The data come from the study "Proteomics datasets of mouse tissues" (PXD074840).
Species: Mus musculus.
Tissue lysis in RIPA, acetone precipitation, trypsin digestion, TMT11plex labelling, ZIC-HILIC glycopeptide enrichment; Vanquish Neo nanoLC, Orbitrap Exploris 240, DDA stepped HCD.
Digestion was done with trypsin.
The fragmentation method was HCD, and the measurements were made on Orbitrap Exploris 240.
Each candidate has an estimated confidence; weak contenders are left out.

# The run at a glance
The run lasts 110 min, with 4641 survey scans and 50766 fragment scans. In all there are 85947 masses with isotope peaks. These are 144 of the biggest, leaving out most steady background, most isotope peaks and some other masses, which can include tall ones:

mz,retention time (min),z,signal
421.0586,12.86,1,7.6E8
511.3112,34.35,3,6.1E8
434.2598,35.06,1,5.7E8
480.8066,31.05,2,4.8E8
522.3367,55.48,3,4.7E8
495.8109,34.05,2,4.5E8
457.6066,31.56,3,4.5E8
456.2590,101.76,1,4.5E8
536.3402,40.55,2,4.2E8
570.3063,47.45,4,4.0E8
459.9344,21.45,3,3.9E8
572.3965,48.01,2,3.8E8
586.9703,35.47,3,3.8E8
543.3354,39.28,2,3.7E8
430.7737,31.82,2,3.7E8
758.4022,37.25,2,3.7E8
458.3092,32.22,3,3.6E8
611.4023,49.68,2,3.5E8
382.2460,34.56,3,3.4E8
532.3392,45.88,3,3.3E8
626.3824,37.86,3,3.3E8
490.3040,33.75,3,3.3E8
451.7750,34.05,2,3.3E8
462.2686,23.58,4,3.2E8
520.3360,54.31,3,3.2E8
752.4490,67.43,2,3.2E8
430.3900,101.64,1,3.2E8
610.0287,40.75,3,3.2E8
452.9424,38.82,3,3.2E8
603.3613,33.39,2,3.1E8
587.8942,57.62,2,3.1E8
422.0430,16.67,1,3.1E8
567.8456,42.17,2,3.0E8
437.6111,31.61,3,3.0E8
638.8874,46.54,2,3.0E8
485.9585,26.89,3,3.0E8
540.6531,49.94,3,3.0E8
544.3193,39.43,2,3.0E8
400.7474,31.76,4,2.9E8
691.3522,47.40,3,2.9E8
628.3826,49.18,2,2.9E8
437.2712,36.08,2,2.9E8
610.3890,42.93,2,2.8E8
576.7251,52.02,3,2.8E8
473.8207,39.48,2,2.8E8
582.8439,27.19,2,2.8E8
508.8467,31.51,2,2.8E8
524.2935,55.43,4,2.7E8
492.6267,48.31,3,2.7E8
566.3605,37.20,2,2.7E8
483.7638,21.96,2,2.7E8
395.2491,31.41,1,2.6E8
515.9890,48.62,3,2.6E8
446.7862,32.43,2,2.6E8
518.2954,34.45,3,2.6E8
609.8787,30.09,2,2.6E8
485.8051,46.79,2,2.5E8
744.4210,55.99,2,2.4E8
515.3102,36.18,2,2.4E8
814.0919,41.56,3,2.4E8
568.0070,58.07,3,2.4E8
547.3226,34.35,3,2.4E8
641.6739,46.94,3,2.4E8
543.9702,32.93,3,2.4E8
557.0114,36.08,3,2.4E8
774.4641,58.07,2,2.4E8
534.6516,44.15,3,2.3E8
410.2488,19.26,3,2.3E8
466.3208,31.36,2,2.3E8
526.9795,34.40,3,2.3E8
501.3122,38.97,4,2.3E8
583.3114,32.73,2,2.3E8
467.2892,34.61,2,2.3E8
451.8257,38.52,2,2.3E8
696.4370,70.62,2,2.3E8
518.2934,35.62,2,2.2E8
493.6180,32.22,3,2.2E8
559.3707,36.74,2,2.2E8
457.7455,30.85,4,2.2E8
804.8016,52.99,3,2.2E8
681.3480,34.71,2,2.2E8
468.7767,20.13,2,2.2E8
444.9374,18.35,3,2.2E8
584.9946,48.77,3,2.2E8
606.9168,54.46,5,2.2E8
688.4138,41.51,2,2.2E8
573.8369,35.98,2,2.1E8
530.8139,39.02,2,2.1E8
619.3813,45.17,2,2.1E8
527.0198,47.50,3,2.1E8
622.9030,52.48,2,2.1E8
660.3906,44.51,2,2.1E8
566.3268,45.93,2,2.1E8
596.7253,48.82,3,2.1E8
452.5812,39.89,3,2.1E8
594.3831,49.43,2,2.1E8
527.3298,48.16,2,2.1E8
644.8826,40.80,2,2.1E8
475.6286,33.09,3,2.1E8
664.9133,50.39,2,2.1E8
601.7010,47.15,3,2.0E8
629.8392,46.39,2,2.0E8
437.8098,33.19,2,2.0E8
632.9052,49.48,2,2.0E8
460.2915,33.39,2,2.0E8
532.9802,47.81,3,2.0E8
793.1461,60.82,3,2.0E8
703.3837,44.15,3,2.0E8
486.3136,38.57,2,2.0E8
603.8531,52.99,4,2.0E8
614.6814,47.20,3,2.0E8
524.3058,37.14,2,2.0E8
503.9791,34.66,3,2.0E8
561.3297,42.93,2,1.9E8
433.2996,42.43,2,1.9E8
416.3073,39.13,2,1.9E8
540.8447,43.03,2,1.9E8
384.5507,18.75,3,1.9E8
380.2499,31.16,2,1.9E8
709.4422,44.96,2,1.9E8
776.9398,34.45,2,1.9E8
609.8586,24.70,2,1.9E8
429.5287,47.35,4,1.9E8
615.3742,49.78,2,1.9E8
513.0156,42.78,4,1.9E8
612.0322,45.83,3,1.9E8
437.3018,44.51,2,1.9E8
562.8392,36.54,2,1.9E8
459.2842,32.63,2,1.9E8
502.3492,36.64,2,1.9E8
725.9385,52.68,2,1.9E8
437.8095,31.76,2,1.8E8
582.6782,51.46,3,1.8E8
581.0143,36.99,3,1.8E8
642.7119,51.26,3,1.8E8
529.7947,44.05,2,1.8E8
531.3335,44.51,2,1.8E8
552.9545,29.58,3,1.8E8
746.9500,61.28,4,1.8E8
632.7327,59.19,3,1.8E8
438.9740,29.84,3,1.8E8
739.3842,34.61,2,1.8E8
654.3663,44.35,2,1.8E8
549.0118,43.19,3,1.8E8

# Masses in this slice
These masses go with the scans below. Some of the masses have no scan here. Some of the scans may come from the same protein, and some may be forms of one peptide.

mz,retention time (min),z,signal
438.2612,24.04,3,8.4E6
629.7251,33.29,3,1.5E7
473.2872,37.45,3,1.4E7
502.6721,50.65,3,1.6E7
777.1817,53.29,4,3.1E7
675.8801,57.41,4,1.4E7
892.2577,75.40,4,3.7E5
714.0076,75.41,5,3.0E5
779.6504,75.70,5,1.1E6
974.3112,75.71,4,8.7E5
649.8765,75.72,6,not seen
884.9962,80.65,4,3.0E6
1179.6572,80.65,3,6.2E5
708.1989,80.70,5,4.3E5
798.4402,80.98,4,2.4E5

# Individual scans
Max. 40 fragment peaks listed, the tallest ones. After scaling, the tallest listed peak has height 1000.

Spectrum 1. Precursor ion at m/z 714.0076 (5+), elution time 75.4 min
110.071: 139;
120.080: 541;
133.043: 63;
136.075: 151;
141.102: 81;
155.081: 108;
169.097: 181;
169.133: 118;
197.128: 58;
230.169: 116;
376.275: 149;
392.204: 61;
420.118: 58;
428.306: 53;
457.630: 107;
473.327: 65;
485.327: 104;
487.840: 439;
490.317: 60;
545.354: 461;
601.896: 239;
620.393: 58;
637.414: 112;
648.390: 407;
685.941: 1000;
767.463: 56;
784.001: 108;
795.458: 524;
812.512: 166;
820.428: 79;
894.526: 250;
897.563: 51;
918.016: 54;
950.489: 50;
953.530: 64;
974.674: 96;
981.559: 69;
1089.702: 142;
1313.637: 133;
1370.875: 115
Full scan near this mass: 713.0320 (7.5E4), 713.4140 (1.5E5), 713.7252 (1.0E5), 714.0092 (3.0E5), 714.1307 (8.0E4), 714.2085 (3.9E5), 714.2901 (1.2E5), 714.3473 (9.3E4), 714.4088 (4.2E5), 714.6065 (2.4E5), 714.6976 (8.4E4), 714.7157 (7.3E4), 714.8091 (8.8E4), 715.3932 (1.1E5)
Peak assignments: y1 at 376.275; y5 at 974.674; y5^2 at 487.840; y6 at 1089.702; y6^2 at 545.354; y7^2 at 601.896; y8^2 at 637.414; y9 at 1370.875; y9^2 at 685.941; y9^3 at 457.630; y11^2 at 784.001; y12^2 at 812.512; y14^2 at 897.563; b2 at 428.306; b3 at 485.327; b4 at 648.390; b5 at 795.458; b6 at 894.526; b7 at 981.559; b10 at 1313.637; a4 at 620.393; a5 at 767.463; internal PA-28 at 141.102; internal GP at 155.081; internal PA at 169.097; internal PV-28 at 169.133; internal PV at 197.128; internal SGC(cam)D at 420.118; F immonium at 120.080; C(cam) immonium at 133.043; Y immonium at 136.075; whole tag at 230.169
Peptide: (tmt)-VVGYFVSGC(cam)DPTIM(ox)GIGPVPAIN(deam)GALK(tmt)K(tmt) as its M+1 isotope [90%]
Protein: 3-ketoacyl-CoA thiolase, mitochondrial (Acaa2, Q8BWT1)

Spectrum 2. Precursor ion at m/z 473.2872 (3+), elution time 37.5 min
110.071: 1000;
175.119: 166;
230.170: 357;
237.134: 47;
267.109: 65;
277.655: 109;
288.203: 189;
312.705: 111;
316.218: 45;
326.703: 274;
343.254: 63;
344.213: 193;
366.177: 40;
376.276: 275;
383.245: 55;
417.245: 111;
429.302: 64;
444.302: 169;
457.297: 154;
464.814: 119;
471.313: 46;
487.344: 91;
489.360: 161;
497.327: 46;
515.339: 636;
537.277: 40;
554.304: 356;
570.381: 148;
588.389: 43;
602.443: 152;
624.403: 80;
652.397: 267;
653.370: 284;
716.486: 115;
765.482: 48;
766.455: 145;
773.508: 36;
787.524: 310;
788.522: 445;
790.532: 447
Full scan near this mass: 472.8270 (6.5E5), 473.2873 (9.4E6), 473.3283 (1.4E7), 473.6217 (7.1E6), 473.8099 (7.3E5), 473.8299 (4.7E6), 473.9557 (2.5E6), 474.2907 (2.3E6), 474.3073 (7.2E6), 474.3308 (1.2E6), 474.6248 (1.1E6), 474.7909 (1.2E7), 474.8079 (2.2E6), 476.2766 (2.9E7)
Peak assignments: y1 at 175.119; y2 at 288.203; y3 at 417.245; y4 at 554.304; y4^2 at 277.655; y5 at 653.370; y6 at 766.455; b1 at 343.254; b2 at 444.302; b3 at 515.339; b4 at 652.397; b4^2 at 326.703; b5 at 765.482; b5^2 at 383.245; y4-17 at 537.277; b3-18 at 497.327; a3 at 487.344; a4 at 624.403; internal VH at 237.134; internal HE at 267.109; internal VHE at 366.177; H immonium at 110.071; whole tag at 230.170
Peptide: (tmt)-ITAHLVHELR [99%]
Protein: 3-ketoacyl-CoA thiolase, mitochondrial (Acaa2, Q8BWT1)

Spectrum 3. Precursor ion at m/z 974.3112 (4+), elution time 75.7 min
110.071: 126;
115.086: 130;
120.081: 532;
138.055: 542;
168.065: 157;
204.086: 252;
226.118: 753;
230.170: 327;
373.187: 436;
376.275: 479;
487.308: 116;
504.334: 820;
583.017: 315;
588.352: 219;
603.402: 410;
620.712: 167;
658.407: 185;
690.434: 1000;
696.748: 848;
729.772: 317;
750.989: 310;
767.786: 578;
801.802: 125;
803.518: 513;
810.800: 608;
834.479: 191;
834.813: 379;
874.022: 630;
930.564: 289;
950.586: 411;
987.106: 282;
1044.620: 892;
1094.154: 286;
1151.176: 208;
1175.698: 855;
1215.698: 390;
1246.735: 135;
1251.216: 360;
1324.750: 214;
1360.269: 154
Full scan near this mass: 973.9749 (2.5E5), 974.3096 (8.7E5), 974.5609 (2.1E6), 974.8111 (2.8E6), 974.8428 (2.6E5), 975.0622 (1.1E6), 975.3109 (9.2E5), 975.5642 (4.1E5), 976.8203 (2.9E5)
Peak assignments: y1 at 376.275; y2 at 504.334; y3 at 603.402; y4 at 690.434; y5 at 803.518; y6 at 950.586; y8 at 1175.698; y8^2 at 588.352; y9 at 1246.735; b8^2 at 750.989; b10^2 at 874.022; b10^3 at 583.017; b11^2 at 930.564; b11^3 at 620.712; b12^2 at 987.106; b12^3 at 658.407; b13^2 at 1044.620; b13^3 at 696.748; b14^2 at 1094.154; b14^3 at 729.772; b15^2 at 1151.176; b15^3 at 767.786; b16^2 at 1215.698; b16^3 at 810.800; b17^2 at 1251.216; b17^3 at 834.479; b18^2 at 1324.750; b19^2 at 1360.269; y2-17 at 487.308; internal PQ at 226.118; internal PQF at 373.187; F immonium at 120.081; whole tag at 230.170; b17^3 isotope at 834.813
Peptide: (tmt)-K(tmt)AGLSLK(tmt)DMDLIDVNEAFAPQFLSVQK(tmt) [99%]
Protein: 3-ketoacyl-CoA thiolase, mitochondrial (Acaa2, Q8BWT1)

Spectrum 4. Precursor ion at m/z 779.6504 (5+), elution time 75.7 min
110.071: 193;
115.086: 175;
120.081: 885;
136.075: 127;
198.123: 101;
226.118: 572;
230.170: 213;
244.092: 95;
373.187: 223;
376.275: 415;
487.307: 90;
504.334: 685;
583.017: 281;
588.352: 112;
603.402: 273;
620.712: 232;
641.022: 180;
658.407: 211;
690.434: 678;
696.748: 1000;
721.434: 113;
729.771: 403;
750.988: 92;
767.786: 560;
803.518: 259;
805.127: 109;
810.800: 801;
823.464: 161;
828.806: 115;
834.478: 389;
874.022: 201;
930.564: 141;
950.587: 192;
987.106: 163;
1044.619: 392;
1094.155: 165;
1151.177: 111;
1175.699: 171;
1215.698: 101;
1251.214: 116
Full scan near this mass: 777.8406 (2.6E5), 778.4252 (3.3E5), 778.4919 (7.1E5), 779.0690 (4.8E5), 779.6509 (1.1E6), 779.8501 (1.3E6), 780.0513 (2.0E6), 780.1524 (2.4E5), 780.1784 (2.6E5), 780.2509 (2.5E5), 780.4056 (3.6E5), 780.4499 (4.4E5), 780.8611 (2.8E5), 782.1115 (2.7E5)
The same neutral mass as scan 3, in a different charge state and at about the same time. Recurring here: that scan's y1, y2, y3, y4, y5, y6, y8 and y8^2.
Peak assignments: y1 at 376.275; y2 at 504.334; y3 at 603.402; y4 at 690.434; y5 at 803.518; y6 at 950.587; y8 at 1175.699; y8^2 at 588.352; b8^2 at 750.988; b10^2 at 874.022; b10^3 at 583.017; b11^2 at 930.564; b11^3 at 620.712; b12^2 at 987.106; b12^3 at 658.407; b13^2 at 1044.619; b13^3 at 696.748; b14^2 at 1094.155; b14^3 at 729.771; b15^2 at 1151.177; b15^3 at 767.786; b16^2 at 1215.698; b16^3 at 810.800; b17^2 at 1251.214; b17^3 at 834.478; y2-17 at 487.307; internal PQ-28 at 198.123; internal PQ at 226.118; internal NE at 244.092; internal PQF at 373.187; F immonium at 120.081; whole tag at 230.170
Peptide: (tmt)-K(tmt)AGLSLK(tmt)DMDLIDVNEAFAPQFLSVQK(tmt) [99%]
Protein: 3-ketoacyl-CoA thiolase, mitochondrial (Acaa2, Q8BWT1)

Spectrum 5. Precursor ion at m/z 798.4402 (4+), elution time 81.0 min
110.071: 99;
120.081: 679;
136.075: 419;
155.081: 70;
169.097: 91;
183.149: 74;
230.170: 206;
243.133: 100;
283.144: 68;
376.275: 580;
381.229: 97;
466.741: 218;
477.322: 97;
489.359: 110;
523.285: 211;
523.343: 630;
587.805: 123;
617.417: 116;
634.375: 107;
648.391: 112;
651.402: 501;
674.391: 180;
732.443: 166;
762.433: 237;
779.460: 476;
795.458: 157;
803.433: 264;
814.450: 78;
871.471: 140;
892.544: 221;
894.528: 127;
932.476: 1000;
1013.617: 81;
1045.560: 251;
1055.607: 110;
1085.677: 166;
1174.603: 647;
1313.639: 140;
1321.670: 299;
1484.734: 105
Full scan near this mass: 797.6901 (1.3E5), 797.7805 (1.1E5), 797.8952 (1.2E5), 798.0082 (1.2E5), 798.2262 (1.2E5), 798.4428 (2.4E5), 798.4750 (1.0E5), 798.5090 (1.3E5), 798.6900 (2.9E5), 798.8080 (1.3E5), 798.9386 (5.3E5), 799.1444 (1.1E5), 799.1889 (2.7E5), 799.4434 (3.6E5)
Peak assignments: y1 at 376.275; y2 at 489.359; y4 at 617.417; b4 at 648.391; b5 at 795.458; b6 at 894.528; b10 at 1313.639; F immonium at 120.081; Y immonium at 136.075; whole tag at 230.170
Peptide: (tmt)-VVGYFVSGC(cam)DPTIMGIGPVPAINGALK(tmt) [90%]
Protein: 3-ketoacyl-CoA thiolase, mitochondrial (Acaa2, Q8BWT1)

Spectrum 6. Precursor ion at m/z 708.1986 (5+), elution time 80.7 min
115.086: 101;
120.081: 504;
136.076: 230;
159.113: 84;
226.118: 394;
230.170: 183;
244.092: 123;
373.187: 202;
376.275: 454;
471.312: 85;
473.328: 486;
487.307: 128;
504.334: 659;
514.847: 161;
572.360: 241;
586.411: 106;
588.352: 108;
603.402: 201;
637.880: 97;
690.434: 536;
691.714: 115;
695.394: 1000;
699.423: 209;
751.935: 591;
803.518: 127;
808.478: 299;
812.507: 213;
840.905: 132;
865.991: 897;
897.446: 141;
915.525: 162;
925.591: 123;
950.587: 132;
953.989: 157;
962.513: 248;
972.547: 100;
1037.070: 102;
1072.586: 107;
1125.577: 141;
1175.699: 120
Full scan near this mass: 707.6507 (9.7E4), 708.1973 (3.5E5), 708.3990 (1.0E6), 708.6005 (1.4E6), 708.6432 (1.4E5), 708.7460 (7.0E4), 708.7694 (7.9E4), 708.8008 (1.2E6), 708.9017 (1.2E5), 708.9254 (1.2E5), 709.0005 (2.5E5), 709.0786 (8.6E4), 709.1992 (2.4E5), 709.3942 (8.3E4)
Relative to scan 4, this peptide measures about 357.26 Da lighter. Recurring here: scan 4's y1, y2, y3, y4, y5, y6, y8 and y8^2. Shifted by that mass, divided by the ion's charge: that scan's b8^2 to 572.360 (b7^2 here), b10^2 to 695.394 (b9^2 here), b11^2 to 751.935 (b10^2 here), b12^2 to 808.478 (b11^2 here), b13^2 to 865.991 (b12^2 here).
Peak assignments: y1 at 376.275; y2 at 504.334; y3 at 603.402; y4 at 690.434; y5 at 803.518; y6 at 950.587; y8 at 1175.699; y8^2 at 588.352; b3 at 471.312; b6^2 at 514.847; b7^2 at 572.360; b8^2 at 637.880; b9^2 at 695.394; b10^2 at 751.935; b11^2 at 808.478; b12^2 at 865.991; b13^2 at 915.525; b14^2 at 972.547; b15^2 at 1037.070; b16^2 at 1072.586; y2-17 at 487.307; internal PQ at 226.118; internal NE at 244.092; internal PQF at 373.187; F immonium at 120.081; whole tag at 230.170
Peptide: (tmt)-AGLSLK(tmt)DMDLIDVNEAFAPQFLSVQK(tmt) [99%]
Protein: 3-ketoacyl-CoA thiolase, mitochondrial (Acaa2, Q8BWT1)

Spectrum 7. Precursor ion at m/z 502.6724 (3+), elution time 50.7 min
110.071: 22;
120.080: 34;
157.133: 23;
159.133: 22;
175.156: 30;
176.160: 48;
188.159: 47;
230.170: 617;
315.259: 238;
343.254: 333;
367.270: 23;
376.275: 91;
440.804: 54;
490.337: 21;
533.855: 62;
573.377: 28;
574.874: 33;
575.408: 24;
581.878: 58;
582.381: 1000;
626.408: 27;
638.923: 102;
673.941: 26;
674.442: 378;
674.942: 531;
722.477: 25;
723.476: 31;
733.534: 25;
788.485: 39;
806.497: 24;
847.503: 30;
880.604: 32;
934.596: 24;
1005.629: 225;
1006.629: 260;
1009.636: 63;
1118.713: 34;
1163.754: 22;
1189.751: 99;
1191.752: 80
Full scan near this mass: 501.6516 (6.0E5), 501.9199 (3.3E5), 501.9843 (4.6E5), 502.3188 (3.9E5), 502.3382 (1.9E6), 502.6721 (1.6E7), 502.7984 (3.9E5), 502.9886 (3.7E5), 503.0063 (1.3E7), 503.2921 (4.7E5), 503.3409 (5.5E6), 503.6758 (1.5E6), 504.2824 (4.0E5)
Peak assignments: y1 at 376.275; y2 at 733.534; y2^2 at 367.270; y3 at 880.604; y3^2 at 440.804; y4^2 at 490.337; y5^2 at 533.855; y6 at 1163.754; y6^2 at 582.381; b1 at 343.254; b4 at 626.408; y6-18^2 at 573.377; a1 at 315.259; internal PSVFK(tmt) at 788.485; F immonium at 120.080; whole tag at 230.170
Peptide: (tmt)-LPSVFK(tmt)K(tmt) [99%]
Protein: 3-ketoacyl-CoA thiolase, mitochondrial (Acaa2, Q8BWT1)

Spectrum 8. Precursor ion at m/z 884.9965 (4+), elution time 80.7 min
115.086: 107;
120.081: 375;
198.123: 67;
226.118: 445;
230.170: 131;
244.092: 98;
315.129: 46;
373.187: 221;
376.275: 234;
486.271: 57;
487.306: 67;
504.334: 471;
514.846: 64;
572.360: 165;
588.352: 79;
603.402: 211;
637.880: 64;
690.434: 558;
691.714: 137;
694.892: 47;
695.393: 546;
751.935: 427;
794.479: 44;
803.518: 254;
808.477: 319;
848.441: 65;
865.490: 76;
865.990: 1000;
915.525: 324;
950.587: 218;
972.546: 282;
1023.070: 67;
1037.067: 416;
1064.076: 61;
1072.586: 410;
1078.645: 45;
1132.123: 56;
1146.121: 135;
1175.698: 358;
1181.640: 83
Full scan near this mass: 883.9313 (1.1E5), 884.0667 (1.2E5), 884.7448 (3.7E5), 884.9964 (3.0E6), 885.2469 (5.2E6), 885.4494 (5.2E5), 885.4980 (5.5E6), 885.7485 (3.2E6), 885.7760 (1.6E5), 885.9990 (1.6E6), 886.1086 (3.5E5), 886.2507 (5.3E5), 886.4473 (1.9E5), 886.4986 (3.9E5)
Same neutral mass as scan 6, at another charge and at about the same time. Shared peaks include scan 6's y1, y2, y3, y4, y5, y6, y8 and y8^2.
Peak assignments: y1 at 376.275; y2 at 504.334; y3 at 603.402; y4 at 690.434; y5 at 803.518; y6 at 950.587; y7 at 1078.645; y8 at 1175.698; y8^2 at 588.352; b6^2 at 514.846; b7^2 at 572.360; b8^2 at 637.880; b9^2 at 695.393; b10^2 at 751.935; b11^2 at 808.477; b12^2 at 865.990; b13^2 at 915.525; b14^2 at 972.546; b15^2 at 1037.067; b16^2 at 1072.586; b17^2 at 1146.121; b18^2 at 1181.640; y2-17 at 487.306; b16-17^2 at 1064.076; internal PQ-28 at 198.123; internal PQ at 226.118; internal NE at 244.092; internal NEA at 315.129; internal PQF at 373.187; internal PQFL at 486.271; F immonium at 120.081; whole tag at 230.170
Peptide: (tmt)-AGLSLK(tmt)DMDLIDVNEAFAPQFLSVQK(tmt) [99%]
Protein: 3-ketoacyl-CoA thiolase, mitochondrial (Acaa2, Q8BWT1)

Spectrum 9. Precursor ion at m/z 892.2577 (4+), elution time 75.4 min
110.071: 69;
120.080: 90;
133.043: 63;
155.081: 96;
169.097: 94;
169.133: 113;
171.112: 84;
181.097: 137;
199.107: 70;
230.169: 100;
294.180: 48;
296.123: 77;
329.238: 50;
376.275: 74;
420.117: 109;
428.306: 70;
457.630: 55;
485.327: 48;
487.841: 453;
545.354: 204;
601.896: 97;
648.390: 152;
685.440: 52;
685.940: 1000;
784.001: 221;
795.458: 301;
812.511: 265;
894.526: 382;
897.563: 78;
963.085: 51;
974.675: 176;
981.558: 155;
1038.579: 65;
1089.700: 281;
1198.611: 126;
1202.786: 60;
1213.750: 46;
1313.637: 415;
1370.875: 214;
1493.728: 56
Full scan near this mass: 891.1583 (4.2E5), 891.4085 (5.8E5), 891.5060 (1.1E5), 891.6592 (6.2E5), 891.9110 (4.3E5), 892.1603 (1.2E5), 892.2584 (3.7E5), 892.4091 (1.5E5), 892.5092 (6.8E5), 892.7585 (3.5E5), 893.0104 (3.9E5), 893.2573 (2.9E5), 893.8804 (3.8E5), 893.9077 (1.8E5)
Peak assignments: y1 at 376.275; y5 at 974.675; y5^2 at 487.841; y6 at 1089.700; y6^2 at 545.354; y7 at 1202.786; y7^2 at 601.896; y9 at 1370.875; y9^2 at 685.940; y9^3 at 457.630; y11^2 at 784.001; y12^2 at 812.511; y14^2 at 897.563; b1 at 329.238; b2 at 428.306; b3 at 485.327; b4 at 648.390; b5 at 795.458; b6 at 894.526; b7 at 981.558; b8 at 1038.579; b9 at 1198.611; b10 at 1313.637; b12-18 at 1493.728; internal GP at 155.081; internal PA at 169.097; internal GI at 171.112; internal PT-18 at 181.097; internal PT at 199.107; internal PVP at 294.180; internal SGC(cam)D at 420.117; F immonium at 120.080; C(cam) immonium at 133.043; whole tag at 230.169
Peptide: (tmt)-VVGYFVSGC(cam)DPTIM(ox)GIGPVPAIN(deam)GALK(tmt)K(tmt) as its M+1 isotope [90%]
Protein: 3-ketoacyl-CoA thiolase, mitochondrial (Acaa2, Q8BWT1)

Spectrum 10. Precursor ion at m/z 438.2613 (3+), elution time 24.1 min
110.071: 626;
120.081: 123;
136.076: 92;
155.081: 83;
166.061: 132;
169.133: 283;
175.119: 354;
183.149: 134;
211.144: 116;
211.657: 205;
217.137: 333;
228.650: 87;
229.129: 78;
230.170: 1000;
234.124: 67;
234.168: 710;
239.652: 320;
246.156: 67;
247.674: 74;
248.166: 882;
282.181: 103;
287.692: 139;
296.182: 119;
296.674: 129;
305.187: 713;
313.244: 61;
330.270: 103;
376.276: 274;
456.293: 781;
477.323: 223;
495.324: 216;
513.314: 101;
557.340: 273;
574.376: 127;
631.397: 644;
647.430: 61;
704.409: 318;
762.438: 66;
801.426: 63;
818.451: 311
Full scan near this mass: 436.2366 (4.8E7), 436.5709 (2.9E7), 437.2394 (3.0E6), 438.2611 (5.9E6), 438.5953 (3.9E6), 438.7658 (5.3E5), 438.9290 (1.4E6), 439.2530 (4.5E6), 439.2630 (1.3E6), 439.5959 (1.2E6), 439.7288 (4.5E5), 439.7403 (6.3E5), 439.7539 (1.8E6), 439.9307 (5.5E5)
Peak assignments: y1 at 175.119; y2 at 246.156; y4 at 456.293; y4^2 at 228.650; y5 at 557.340; y6 at 704.409; y7 at 818.451; b2 at 495.324; b2^2 at 248.166; b3^2 at 305.187; y2-17 at 229.129; y7-17 at 801.426; b2-17^2 at 239.652; b3-18^2 at 296.182; b3-17^2 at 296.674; a1 at 330.270; internal PL-28 at 183.149; internal PL at 211.144; internal PLA at 282.181; H immonium at 110.071; F immonium at 120.081; whole tag at 230.170
Peptide: K(tmt)HNFTPLAR [75%]; alternatively (tmt)-KHNFTPLAR [15%]
Localization is not certain.
Protein: 3-ketoacyl-CoA thiolase, mitochondrial (Acaa2, Q8BWT1)

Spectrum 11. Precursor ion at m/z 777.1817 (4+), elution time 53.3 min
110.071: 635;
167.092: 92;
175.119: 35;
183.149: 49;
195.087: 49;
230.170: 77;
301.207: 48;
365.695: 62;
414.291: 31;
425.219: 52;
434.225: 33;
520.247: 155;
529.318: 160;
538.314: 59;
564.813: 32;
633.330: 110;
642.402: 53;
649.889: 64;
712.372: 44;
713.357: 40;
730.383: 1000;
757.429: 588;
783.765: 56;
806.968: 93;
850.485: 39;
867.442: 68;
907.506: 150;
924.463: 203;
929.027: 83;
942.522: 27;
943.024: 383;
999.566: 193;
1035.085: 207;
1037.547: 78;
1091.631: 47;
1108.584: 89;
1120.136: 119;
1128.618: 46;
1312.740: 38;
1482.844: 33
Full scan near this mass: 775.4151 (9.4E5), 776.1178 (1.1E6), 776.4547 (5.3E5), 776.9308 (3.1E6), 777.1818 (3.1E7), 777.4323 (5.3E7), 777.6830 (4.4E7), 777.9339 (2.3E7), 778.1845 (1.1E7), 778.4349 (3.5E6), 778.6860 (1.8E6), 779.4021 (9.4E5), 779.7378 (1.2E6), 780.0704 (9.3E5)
Peak assignments: y1 at 175.119; y6 at 520.247; y7 at 633.330; y8 at 730.383; y8^2 at 365.695; y9 at 867.442; y9^2 at 434.225; y10 at 924.463; y11 at 1037.547; y12 at 1108.584; y23^3 at 783.765; b1 at 301.207; b2 at 414.291; b3 at 529.318; b4 at 642.402; b5 at 757.429; b8^2 at 649.889; b11^2 at 806.968; b12^2 at 850.485; b14^2 at 907.506; b15^2 at 943.024; b16^2 at 999.566; b17^2 at 1035.085; b18^2 at 1091.631; b19^2 at 1120.136; y8-18 at 712.372; y8-17 at 713.357; y9-18^2 at 425.219; internal GH-28 at 167.092; internal GH at 195.087; H immonium at 110.071; whole tag at 230.170
Peptide: (tmt)-ALDLDPSK(tmt)TNVSGGAIALGHPLGGSGSR [99%]
Protein: 3-ketoacyl-CoA thiolase, mitochondrial (Acaa2, Q8BWT1)

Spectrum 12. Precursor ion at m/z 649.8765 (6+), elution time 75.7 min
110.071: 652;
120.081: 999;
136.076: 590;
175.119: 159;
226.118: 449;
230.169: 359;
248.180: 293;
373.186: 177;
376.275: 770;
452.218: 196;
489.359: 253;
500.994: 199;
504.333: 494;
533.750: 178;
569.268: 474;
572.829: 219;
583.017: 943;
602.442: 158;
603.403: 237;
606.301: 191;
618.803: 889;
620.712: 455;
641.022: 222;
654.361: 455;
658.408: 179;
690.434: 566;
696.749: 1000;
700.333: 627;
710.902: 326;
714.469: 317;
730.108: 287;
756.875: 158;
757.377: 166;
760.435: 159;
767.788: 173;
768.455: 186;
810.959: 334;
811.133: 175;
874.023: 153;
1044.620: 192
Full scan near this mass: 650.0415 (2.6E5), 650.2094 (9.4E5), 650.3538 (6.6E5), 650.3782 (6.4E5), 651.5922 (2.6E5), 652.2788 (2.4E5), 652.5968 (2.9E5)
The same neutral mass as scan 4, in a different charge state and at about the same time. The peaks in common include scan 4's b12^3, b13^2, b13^3, b15^3, y1, y2, y3 and y4.
Peak assignments: y1 at 376.275; y2 at 504.333; y3 at 603.403; y4 at 690.434; b8^3 at 500.994; b10^2 at 874.023; b10^3 at 583.017; b11^3 at 620.712; b12^3 at 658.408; b13^2 at 1044.620; b13^3 at 696.749; b15^3 at 767.788; internal PQ at 226.118; internal PQF at 373.186; F immonium at 120.081; whole tag at 230.169
Peptide: (tmt)-K(tmt)AGLSLK(tmt)DMDLIDVNEAFAPQFLSVQK(tmt) [90%]
Protein: 3-ketoacyl-CoA thiolase, mitochondrial (Acaa2, Q8BWT1)

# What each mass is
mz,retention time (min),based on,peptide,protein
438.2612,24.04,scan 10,K(tmt)HNFTPLAR (site uncertain),Acaa2
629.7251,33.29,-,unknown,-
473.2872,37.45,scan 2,(tmt)-ITAHLVHELR,Acaa2
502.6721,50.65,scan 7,(tmt)-LPSVFK(tmt)K(tmt),Acaa2
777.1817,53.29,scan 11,(tmt)-ALDLDPSK(tmt)TNVSGGAIALGHPLGGSGSR,Acaa2
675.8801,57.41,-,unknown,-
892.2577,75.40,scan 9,(tmt)-VVGYFVSGC(cam)DPTIM(ox)GIGPVPAIN(deam)GALK(tmt)K(tmt) as its M+1 isotope,Acaa2
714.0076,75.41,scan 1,(tmt)-VVGYFVSGC(cam)DPTIM(ox)GIGPVPAIN(deam)GALK(tmt)K(tmt) as its M+1 isotope,Acaa2
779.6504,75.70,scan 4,(tmt)-K(tmt)AGLSLK(tmt)DMDLIDVNEAFAPQFLSVQK(tmt),Acaa2
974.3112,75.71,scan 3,(tmt)-K(tmt)AGLSLK(tmt)DMDLIDVNEAFAPQFLSVQK(tmt),Acaa2
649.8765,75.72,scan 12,(tmt)-K(tmt)AGLSLK(tmt)DMDLIDVNEAFAPQFLSVQK(tmt),Acaa2
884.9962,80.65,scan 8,(tmt)-AGLSLK(tmt)DMDLIDVNEAFAPQFLSVQK(tmt),Acaa2
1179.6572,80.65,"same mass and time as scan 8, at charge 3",(tmt)-AGLSLK(tmt)DMDLIDVNEAFAPQFLSVQK(tmt),Acaa2
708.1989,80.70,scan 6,(tmt)-AGLSLK(tmt)DMDLIDVNEAFAPQFLSVQK(tmt),Acaa2
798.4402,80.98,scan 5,(tmt)-VVGYFVSGC(cam)DPTIMGIGPVPAINGALK(tmt),Acaa2

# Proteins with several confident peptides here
- Scans 1, 2, 3, 4, 5, 6, 7, 8, 9, 10, 11 and 12: 8 peptides of 3-ketoacyl-CoA thiolase, mitochondrial (Acaa2, Q8BWT1). These scans cover residues 235-241 and 270-370 of its 397 residues.